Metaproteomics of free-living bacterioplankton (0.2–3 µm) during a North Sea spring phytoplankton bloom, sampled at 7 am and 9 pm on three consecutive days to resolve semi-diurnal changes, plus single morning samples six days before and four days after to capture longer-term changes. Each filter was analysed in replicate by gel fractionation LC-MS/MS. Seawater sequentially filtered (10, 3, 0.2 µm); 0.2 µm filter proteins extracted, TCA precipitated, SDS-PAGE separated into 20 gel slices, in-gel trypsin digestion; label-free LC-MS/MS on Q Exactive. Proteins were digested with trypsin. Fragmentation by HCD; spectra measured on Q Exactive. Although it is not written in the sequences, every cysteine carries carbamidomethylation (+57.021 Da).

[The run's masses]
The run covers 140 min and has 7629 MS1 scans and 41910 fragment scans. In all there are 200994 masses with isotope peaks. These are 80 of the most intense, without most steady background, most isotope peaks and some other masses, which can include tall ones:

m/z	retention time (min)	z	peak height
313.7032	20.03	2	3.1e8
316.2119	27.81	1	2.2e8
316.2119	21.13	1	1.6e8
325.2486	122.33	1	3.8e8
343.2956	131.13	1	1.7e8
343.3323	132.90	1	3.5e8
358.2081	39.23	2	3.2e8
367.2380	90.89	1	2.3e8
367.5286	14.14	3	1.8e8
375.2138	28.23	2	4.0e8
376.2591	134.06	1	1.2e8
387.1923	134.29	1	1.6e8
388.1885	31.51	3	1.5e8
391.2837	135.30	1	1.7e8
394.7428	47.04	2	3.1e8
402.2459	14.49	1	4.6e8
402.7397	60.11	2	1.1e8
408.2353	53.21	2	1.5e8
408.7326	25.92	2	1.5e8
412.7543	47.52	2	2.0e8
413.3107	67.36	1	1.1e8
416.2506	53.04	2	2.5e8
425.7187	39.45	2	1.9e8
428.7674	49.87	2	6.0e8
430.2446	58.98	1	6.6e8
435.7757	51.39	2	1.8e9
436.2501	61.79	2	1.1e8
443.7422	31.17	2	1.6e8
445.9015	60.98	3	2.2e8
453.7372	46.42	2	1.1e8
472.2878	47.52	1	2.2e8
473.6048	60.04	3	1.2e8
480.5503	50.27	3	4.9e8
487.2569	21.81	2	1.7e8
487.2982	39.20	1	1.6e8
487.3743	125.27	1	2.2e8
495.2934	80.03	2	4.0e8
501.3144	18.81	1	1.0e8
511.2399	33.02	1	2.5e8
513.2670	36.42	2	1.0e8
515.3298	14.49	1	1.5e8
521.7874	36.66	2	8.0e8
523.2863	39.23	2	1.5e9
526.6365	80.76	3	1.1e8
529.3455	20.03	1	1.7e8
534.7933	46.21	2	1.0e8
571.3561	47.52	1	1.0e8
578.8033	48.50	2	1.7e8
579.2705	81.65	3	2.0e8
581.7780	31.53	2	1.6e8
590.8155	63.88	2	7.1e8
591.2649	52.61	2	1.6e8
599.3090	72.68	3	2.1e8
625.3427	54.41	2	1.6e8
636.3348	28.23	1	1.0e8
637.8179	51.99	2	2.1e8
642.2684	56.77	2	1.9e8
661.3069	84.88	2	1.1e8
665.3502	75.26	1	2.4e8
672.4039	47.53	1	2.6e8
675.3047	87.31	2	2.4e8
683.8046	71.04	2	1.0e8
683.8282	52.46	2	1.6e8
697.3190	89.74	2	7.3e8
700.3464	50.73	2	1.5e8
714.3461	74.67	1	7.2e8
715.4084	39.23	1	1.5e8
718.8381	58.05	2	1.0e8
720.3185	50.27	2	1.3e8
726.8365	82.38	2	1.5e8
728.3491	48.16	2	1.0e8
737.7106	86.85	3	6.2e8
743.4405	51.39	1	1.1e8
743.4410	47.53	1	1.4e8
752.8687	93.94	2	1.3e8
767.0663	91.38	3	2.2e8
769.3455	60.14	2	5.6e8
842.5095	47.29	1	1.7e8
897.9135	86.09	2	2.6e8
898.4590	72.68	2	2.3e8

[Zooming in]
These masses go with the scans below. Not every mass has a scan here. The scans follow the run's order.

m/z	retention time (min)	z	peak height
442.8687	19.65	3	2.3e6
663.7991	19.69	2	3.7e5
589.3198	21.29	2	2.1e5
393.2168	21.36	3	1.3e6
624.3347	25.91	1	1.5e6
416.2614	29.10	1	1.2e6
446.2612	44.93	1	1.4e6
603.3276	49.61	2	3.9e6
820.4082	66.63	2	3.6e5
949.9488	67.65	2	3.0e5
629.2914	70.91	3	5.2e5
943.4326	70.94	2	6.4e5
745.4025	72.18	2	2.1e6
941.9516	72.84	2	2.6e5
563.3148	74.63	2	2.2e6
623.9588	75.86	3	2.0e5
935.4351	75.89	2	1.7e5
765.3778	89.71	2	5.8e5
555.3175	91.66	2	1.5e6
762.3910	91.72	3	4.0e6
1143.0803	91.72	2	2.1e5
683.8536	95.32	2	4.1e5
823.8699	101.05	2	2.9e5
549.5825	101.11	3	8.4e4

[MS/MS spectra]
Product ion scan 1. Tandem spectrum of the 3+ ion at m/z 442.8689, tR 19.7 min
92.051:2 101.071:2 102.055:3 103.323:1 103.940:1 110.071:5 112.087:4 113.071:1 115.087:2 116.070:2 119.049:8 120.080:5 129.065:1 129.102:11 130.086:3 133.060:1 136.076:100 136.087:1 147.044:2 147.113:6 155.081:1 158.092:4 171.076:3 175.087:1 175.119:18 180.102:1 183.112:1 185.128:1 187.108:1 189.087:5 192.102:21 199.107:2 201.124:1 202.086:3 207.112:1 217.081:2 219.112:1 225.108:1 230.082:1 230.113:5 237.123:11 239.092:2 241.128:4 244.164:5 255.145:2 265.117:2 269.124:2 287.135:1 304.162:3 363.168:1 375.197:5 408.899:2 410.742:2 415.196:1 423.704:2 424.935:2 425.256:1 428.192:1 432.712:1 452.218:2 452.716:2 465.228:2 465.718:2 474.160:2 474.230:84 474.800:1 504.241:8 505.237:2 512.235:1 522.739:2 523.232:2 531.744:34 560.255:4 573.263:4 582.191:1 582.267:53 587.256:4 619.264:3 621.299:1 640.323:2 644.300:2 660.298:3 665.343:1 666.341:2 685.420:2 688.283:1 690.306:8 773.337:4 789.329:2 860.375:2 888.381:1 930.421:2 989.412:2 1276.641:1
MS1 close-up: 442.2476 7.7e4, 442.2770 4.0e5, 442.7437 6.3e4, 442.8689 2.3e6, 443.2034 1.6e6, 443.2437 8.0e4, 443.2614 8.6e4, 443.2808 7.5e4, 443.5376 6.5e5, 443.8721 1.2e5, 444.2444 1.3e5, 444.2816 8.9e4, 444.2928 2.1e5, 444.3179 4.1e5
Hits:
- YTDTRADEAER - 99%
Peak annotations: 136.076 -> imm. Y, 474.230 -> y8^2, 582.267 -> y10^2, 531.744 -> y9^2, 175.119 -> y1, 237.123 -> a2, 504.241 -> y4, 690.306 -> y6, 189.087 -> TD-28 internal, 375.197 -> y3, 573.263 -> y10-18^2, 158.092 -> y1-17, 112.087 -> imm. R-17, 102.055 -> imm. E, 304.162 -> y2, 619.264 -> y5, 265.117 -> b2, 930.421 -> y8-17, 465.718 -> y8-17^2, 523.232 -> y9-17^2, 465.228 -> y8-18^2, 217.081 -> TD internal, 522.739 -> y9-18^2, 423.704 -> y7^2, 415.196 -> y7-17^2, 287.135 -> y2-17

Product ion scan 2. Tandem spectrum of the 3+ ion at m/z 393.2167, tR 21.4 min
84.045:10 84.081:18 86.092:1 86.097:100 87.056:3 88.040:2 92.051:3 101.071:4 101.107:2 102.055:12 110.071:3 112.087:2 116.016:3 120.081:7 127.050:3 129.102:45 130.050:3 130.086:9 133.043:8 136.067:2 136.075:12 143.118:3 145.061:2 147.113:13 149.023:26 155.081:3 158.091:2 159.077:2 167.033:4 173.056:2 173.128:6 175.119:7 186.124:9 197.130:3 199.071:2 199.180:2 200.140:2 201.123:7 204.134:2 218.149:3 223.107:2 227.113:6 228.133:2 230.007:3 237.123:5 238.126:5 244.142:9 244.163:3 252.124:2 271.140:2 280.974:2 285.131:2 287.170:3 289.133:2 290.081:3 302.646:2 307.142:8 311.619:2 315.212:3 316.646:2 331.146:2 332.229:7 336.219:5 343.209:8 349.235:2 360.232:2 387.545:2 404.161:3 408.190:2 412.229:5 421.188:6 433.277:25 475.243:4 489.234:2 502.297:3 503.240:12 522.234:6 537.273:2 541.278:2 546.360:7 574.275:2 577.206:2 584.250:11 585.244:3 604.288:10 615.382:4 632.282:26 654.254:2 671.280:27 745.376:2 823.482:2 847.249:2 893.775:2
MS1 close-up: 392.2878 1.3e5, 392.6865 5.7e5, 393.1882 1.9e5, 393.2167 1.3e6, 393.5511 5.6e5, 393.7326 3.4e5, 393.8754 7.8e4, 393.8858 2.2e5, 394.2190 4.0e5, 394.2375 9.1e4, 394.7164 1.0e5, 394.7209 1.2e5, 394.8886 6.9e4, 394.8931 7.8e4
Hits:
- SRVCELTGKK - 99%
Peak annotations: 86.097 -> imm. L/I, 129.102 -> y1-18, 632.282 -> b5, 433.277 -> y4, 84.081 -> imm. K-17, 147.113 -> y1, 503.240 -> b4, 102.055 -> imm. E, 604.288 -> a5, 84.045 -> imm. E-18, 244.142 -> b2, 130.086 -> y1-17, 343.209 -> b3, 133.043 -> imm. C(cam), 332.229 -> y3, 546.360 -> y5, 227.113 -> b2-17, 475.243 -> a4, 287.170 -> TGK internal, 315.212 -> a3, 252.124 -> b4^2, 387.545 -> p-17^3, 316.646 -> b5^2, 112.087 -> imm. R-17, 101.107 -> imm. K

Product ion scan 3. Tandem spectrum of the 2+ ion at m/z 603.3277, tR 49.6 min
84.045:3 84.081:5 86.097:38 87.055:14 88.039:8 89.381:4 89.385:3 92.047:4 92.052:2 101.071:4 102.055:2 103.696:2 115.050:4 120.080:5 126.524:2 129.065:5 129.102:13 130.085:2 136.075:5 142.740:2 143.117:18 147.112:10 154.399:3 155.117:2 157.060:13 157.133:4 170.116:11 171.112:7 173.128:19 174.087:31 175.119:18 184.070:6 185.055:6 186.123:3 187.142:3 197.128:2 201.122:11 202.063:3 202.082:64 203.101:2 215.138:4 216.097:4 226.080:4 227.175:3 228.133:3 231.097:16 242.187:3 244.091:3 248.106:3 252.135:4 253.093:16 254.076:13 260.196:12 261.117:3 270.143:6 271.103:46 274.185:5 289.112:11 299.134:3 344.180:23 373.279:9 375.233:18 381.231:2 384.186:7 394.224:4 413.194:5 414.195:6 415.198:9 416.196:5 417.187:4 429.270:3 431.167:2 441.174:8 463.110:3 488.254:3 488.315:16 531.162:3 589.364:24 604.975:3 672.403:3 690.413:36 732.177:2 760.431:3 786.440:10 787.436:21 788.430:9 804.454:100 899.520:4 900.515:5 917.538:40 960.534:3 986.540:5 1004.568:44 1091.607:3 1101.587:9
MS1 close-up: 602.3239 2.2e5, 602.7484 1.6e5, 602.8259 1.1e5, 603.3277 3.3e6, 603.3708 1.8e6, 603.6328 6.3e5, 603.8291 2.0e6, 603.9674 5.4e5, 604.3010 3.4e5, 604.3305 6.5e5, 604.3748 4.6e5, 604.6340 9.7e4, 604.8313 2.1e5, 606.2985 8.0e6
Hits:
- NSSINTTLTVR - 50%
- NSSINTTITVR - 50%
Peak annotations (top candidate): 804.454 -> y7, 202.082 -> b2, 271.103 -> b3-18, 1004.568 -> y9, 917.538 -> y8, 86.097 -> imm. L/I, 690.413 -> y6, 174.087 -> a2, 589.364 -> y5, 173.128 -> SI-28 internal, 375.233 -> y3, 175.119 -> y1, 488.315 -> y4, 87.055 -> a1, 289.112 -> b3, 201.122 -> SI internal, 786.440 -> y7-18, 384.186 -> b4-18, 185.055 -> b2-17, 184.070 -> b2-18, 274.185 -> y2, 900.515 -> y8-17, 215.138 -> TL internal, 216.097 -> NT internal, 899.520 -> y8-18, 261.117 -> a3, 672.403 -> y6-18, 1091.607 -> y10, 228.133 -> IN internal, 187.142 -> TL-28 internal, 197.128 -> TL-18 internal, 203.101 -> TT internal

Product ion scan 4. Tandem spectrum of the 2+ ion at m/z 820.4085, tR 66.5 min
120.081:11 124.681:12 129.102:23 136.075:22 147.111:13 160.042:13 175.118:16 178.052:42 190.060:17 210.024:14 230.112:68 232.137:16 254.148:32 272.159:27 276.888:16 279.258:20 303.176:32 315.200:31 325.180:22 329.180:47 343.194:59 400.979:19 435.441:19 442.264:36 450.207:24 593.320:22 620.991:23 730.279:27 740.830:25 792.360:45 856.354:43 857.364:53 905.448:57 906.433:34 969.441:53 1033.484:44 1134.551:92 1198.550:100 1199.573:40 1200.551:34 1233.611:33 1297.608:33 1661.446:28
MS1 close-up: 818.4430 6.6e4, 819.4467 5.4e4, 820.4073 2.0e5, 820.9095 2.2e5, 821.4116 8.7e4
Hits:
- LTGAVTQLYNEM(ox)AGR - 99%
Peak annotations: 1198.550 -> y10, 1134.551 -> y10-64, 230.112 -> TGA internal, 343.194 -> b4, 969.441 -> y8, 329.180 -> VTQ internal, 792.360 -> y7-64, 856.354 -> y7, 442.264 -> b5, 1233.611 -> y11-64, 1297.608 -> y11, 254.148 -> b3-18, 303.176 -> y3, 315.200 -> a4, 272.159 -> b3, 450.207 -> y4, 325.180 -> b4-18, 136.075 -> imm. Y, 232.137 -> y2, 175.118 -> y1

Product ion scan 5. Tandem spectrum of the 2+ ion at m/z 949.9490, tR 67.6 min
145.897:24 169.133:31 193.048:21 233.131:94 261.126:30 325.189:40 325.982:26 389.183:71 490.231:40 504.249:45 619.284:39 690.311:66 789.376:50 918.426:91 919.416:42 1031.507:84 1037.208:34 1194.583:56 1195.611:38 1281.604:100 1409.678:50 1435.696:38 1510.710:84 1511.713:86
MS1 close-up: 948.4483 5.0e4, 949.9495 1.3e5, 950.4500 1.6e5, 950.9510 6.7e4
Hits: none found

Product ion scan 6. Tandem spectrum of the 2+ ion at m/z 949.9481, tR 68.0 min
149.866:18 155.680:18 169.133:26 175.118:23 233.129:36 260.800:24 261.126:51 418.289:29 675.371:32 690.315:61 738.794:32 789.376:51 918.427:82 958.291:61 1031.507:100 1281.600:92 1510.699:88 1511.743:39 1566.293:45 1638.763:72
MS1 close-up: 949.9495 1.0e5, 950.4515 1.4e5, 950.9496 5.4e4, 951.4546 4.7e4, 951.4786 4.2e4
Hits: unassigned

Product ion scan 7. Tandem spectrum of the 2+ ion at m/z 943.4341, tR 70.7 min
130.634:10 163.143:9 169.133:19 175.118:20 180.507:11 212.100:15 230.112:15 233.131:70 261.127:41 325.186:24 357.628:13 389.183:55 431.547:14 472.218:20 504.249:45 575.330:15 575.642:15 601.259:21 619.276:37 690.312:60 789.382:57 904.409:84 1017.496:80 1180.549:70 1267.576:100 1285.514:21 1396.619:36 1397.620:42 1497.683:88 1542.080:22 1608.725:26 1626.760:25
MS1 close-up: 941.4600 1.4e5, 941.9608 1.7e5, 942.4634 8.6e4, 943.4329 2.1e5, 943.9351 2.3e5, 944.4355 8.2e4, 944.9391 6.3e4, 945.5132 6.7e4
Hits:
- M(ox)IQTQ(deam)SYLDVADNSGAR - 99%
Peak annotations: 1267.576 -> b11, 1497.683 -> y14, 904.409 -> y9, 1017.496 -> y10, 233.131 -> a2, 1180.549 -> y11, 690.312 -> y7, 789.382 -> y8, 389.183 -> b3, 504.249 -> y5, 1397.620 -> y13+i, 261.127 -> b2, 619.276 -> b5, 1396.619 -> y13, 1608.725 -> y15-17, 325.186 -> b3-64, 601.259 -> b5-18, 472.218 -> b4-18, 175.118 -> y1, 212.100 -> QT-18 internal, 230.112 -> QT internal

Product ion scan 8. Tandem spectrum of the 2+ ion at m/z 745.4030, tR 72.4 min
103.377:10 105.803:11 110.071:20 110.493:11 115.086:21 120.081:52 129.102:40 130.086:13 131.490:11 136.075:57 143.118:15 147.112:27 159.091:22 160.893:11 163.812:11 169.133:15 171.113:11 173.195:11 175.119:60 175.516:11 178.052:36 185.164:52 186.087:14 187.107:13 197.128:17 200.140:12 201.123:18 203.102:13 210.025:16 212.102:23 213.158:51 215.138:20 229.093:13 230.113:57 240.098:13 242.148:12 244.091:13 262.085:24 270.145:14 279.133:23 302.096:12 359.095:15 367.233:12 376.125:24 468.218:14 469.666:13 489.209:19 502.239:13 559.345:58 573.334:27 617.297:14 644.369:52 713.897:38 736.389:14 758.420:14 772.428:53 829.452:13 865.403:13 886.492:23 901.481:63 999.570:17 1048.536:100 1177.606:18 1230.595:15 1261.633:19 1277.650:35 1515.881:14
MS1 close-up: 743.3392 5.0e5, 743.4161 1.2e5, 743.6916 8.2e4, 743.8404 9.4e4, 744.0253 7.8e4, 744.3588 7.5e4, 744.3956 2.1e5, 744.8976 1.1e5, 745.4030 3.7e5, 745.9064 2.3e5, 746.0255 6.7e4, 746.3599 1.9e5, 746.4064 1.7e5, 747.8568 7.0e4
Hits:
- VLTQFEQAGIVER - 99%
Peak annotations: 1048.536 -> y9, 901.481 -> y8, 175.119 -> y1, 772.428 -> y7, 185.164 -> a2, 644.369 -> y6, 120.081 -> imm. F, 213.158 -> b2, 1277.650 -> y11, 573.334 -> y5, 736.389 -> p-18^2, 242.148 -> AGI internal

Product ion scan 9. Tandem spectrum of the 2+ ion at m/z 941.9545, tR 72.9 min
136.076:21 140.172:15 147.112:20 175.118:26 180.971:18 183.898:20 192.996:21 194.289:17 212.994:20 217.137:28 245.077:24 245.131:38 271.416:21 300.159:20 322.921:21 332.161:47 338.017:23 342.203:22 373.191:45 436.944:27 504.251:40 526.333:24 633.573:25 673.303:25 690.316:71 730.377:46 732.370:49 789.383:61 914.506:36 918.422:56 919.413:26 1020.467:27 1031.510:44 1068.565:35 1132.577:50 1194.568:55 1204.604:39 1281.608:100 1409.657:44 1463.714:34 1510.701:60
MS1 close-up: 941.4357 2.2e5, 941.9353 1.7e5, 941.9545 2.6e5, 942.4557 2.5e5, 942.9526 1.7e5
Hits: no confident match

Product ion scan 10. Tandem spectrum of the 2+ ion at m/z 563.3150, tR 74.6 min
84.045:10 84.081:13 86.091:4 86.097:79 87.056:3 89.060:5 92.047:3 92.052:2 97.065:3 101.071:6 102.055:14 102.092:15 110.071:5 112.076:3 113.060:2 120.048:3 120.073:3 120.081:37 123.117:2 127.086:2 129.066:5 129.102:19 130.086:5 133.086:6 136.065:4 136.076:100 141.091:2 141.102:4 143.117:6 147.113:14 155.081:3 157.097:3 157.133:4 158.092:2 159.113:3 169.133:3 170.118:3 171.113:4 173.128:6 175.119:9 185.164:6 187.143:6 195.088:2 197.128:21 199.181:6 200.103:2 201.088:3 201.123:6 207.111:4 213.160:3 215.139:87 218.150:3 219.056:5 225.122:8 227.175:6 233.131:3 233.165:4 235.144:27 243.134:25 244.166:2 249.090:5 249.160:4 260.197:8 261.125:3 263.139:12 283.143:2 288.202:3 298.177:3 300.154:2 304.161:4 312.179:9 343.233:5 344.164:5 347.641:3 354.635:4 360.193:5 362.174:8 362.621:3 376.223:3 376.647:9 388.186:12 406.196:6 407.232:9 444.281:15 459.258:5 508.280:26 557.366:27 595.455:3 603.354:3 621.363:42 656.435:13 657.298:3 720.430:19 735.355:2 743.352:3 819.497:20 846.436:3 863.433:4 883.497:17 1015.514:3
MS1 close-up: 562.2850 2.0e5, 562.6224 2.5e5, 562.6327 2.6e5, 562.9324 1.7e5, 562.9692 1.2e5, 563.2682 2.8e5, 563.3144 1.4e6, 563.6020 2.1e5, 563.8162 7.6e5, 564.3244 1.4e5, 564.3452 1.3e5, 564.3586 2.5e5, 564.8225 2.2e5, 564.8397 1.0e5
Hits:
- EIYVITM(ox)IK - 99%
Peak annotations: 136.076 -> imm. Y, 215.139 -> a2, 86.097 -> imm. L/I, 621.363 -> y5, 557.366 -> y5-64, 235.144 -> YV-28 internal, 508.280 -> y4, 243.134 -> b2, 819.497 -> y7-64, 129.102 -> y1-18, 720.430 -> y6, 883.497 -> y7, 444.281 -> y4-64, 102.055 -> a1, 147.113 -> y1, 84.081 -> imm. K-17, 656.435 -> y6-64, 388.186 -> b3-18, 263.139 -> YV internal, 84.045 -> imm. E-18, 407.232 -> y3, 362.174 -> ITM(ox) internal, 225.122 -> b2-18, 260.197 -> y2, 185.164 -> VI-28 internal, 406.196 -> b3, 249.090 -> TM(ox) internal, 130.086 -> y1-17, 343.233 -> y3-64, 344.164 -> ITM(ox)-18 internal, 233.131 -> M(ox)I-28 internal, 261.125 -> M(ox)I internal, 603.354 -> y5-18, 376.223 -> IYV internal, 213.160 -> VI internal

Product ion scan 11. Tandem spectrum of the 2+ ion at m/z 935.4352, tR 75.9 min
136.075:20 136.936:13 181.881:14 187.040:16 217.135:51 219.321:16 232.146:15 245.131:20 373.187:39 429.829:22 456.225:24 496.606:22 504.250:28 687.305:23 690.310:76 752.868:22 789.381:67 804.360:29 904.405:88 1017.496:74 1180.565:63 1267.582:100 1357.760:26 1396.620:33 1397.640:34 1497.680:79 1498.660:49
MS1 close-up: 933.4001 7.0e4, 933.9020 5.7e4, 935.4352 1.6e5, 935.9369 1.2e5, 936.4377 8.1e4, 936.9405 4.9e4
Relative to scan 7, this peptide measures about 16.00 Da lighter. The peaks in common include that scan's y5, y8, y9, y10, y13 and y14. Moved by the same mass: scan 7's b2 to 245.131, b3 to 373.187.
Hits:
- MIQTQ(deam)SYLDVADNSGAR - 99%
Peak annotations: 1267.582 -> y12, 904.405 -> y9, 1497.680 -> y14, 690.310 -> b6, 1017.496 -> y10, 789.381 -> y8, 1180.565 -> b10, 217.135 -> a2, 373.187 -> b3, 1396.620 -> y13, 804.360 -> y15-18^2, 504.250 -> y5, 456.225 -> b4-18, 136.075 -> imm. Y, 245.131 -> b2

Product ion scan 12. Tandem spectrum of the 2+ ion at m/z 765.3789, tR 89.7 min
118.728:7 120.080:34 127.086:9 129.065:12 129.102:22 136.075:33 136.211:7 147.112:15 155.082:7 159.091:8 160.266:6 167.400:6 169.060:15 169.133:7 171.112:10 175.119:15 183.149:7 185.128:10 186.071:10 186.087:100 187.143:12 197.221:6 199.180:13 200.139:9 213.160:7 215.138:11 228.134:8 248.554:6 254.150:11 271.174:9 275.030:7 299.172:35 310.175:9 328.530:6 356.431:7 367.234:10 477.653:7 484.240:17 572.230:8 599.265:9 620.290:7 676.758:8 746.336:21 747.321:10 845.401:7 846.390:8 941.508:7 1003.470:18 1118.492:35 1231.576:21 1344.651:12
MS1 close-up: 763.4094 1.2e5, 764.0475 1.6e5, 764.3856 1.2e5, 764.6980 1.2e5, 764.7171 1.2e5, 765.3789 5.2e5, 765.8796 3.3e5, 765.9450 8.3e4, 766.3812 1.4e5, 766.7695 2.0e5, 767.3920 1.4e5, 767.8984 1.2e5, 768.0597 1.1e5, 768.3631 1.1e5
Hits:
- GQLLDGTVFDSSYK - 99%
Peak annotations: 186.087 -> b2, 1118.492 -> y10, 299.172 -> b3, 120.080 -> imm. F, 136.075 -> imm. Y, 129.102 -> y1-18, 746.336 -> y6, 1231.576 -> y11, 1003.470 -> y9, 484.240 -> y4, 169.060 -> b2-17, 147.112 -> y1, 1344.651 -> y12, 310.175 -> y2, 271.174 -> a3, 599.265 -> y5, 845.401 -> y7

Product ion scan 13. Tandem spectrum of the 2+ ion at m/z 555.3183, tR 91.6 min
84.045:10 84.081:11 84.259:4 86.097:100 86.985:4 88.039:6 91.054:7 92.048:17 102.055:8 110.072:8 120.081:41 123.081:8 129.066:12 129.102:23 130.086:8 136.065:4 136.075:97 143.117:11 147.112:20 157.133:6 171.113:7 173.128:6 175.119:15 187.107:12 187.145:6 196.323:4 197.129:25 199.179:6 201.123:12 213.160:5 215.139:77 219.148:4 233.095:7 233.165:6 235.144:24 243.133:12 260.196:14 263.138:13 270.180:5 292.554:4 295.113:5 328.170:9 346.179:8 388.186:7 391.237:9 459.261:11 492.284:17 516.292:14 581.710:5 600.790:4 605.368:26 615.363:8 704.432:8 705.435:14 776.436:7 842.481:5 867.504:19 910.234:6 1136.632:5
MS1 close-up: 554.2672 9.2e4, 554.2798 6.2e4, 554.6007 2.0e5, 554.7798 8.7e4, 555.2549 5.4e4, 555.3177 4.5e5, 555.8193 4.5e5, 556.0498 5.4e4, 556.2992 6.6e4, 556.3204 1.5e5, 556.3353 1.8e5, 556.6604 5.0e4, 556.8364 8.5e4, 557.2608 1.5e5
Compared with scan 10, the neutral mass is about 15.99 Da lighter. Shared peaks include scan 10's b2, y1 and y2. Moved by the same mass: that scan's y3 to 391.237, y4 to 492.284, y5 to 605.368, y6 to 704.432, y7 to 867.504.
Hits:
- EIYVITMIK - 99%
Peak annotations: 86.097 -> imm. L/I, 136.075 -> imm. Y, 215.139 -> a2, 605.368 -> y5, 235.144 -> YV-28 internal, 129.102 -> y1-18, 147.112 -> y1, 867.504 -> y7, 492.284 -> y4, 260.196 -> y2, 263.138 -> YV internal, 243.133 -> b2, 84.081 -> imm. K-17, 459.261 -> ITMI internal, 84.045 -> imm. E-18, 391.237 -> y3, 328.170 -> ITM-18 internal, 102.055 -> a1, 346.179 -> ITM internal, 130.086 -> y1-17, 704.432 -> y6, 388.186 -> b3-18, 233.095 -> TM internal, 213.160 -> VI internal

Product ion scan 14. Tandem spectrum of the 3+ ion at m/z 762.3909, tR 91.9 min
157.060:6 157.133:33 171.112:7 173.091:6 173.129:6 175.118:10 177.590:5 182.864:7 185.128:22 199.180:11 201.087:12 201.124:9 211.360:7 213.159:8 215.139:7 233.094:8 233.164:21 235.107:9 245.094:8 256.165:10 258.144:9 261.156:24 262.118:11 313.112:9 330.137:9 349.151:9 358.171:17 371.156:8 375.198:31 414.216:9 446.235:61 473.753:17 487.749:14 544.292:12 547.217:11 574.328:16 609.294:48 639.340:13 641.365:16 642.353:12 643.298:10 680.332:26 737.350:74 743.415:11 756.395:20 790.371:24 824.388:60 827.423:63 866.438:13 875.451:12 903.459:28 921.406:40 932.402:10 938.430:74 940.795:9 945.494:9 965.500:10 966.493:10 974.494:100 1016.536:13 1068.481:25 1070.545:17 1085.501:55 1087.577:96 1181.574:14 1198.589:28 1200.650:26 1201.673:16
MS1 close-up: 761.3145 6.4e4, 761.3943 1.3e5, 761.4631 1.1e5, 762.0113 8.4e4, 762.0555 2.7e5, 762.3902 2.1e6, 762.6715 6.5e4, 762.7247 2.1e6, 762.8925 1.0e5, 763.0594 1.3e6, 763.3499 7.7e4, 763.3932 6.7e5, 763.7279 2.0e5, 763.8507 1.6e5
Hits:
- AIAEEKNAFILFNSGAYANNK - 99%
Peak annotations: 974.494 -> b9, 1087.577 -> b10, 737.350 -> y7, 938.430 -> y9, 827.423 -> b8, 446.235 -> y4, 824.388 -> y8, 1085.501 -> y10, 609.294 -> y5, 921.406 -> y9-17, 157.133 -> a2, 375.198 -> y3, 1198.589 -> y11, 1200.650 -> b11, 680.332 -> y6, 1068.481 -> y10-17, 261.156 -> y2, 185.128 -> b2, 756.395 -> b7, 1070.545 -> b10-17, 358.171 -> y3-17, 1181.574 -> y11-17, 487.749 -> b9^2, 544.292 -> b10^2, 642.353 -> b6, 201.087 -> AE internal, 262.118 -> FN internal, 256.165 -> b3, 349.151 -> FNS internal, 258.144 -> EK internal, 414.216 -> b8^2, 235.107 -> AY internal, 173.091 -> AE-28 internal

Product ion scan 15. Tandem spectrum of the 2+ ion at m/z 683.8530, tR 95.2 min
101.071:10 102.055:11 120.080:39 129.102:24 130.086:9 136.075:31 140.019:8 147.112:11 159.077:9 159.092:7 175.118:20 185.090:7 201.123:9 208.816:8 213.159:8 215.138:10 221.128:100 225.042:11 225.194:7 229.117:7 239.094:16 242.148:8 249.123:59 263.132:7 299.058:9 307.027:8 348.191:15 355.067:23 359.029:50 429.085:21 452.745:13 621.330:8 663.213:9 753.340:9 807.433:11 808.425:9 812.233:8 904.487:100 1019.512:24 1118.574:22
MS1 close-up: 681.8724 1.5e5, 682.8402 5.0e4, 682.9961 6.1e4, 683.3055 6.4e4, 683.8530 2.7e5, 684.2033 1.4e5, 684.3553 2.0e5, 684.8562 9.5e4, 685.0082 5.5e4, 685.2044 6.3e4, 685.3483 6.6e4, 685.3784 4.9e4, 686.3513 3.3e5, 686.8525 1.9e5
Hits:
- TFVDPSVEFGLR - 99%
Peak annotations: 904.487 -> y8, 221.128 -> a2, 249.123 -> b2, 120.080 -> imm. F, 1019.512 -> y9, 1118.574 -> y10, 175.118 -> y1, 348.191 -> b3, 452.745 -> y8^2, 102.055 -> imm. E, 807.433 -> y7, 201.123 -> VE-28 internal, 621.330 -> y5, 185.090 -> PS internal, 229.117 -> VE internal

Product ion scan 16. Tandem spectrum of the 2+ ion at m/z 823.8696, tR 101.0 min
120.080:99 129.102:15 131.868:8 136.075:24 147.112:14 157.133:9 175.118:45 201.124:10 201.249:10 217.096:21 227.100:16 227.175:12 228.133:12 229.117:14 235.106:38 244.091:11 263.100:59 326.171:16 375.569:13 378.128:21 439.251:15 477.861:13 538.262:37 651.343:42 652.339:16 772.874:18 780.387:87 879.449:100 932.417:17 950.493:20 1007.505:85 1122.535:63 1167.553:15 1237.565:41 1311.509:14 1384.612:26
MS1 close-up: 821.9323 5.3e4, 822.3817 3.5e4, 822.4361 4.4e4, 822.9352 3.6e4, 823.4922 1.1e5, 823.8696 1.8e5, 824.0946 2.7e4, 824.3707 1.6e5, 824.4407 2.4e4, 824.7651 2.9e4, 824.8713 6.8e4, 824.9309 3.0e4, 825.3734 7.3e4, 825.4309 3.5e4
Hits:
- FDFDDGAVELYAER - 99%
Peak annotations: 879.449 -> y7, 120.080 -> imm. F, 780.387 -> y6, 1007.505 -> y9, 1122.535 -> y10, 263.100 -> b2, 175.118 -> y1, 651.343 -> y5, 1237.565 -> y11, 235.106 -> a2, 538.262 -> y4, 1384.612 -> y12, 136.075 -> imm. Y, 378.128 -> DFD internal, 950.493 -> y8, 229.117 -> VE internal, 228.133 -> GAV internal, 244.091 -> DGA internal, 201.124 -> VE-28 internal

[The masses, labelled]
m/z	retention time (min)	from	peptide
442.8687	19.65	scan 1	YTDTRADEAER
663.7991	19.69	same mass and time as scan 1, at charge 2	YTDTRADEAER
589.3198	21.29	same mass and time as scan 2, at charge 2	SRVCELTGKK
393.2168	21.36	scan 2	SRVCELTGKK
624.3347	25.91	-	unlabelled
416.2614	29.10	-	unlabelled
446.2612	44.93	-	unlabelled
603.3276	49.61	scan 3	NSSINTTLTVR (I or L uncertain)
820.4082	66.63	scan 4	LTGAVTQLYNEM(ox)AGR
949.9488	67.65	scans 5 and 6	unlabelled
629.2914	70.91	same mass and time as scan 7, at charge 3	M(ox)IQTQ(deam)SYLDVADNSGAR
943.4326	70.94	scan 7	M(ox)IQTQ(deam)SYLDVADNSGAR
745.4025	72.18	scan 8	VLTQFEQAGIVER
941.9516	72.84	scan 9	unlabelled
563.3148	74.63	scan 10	EIYVITM(ox)IK
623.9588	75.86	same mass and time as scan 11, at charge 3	MIQTQ(deam)SYLDVADNSGAR
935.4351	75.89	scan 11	MIQTQ(deam)SYLDVADNSGAR
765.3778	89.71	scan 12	GQLLDGTVFDSSYK
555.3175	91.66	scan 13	EIYVITMIK
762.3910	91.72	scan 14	AIAEEKNAFILFNSGAYANNK
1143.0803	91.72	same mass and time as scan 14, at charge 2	AIAEEKNAFILFNSGAYANNK
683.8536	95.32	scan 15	TFVDPSVEFGLR
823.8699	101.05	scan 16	FDFDDGAVELYAER
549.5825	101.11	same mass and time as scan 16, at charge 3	FDFDDGAVELYAER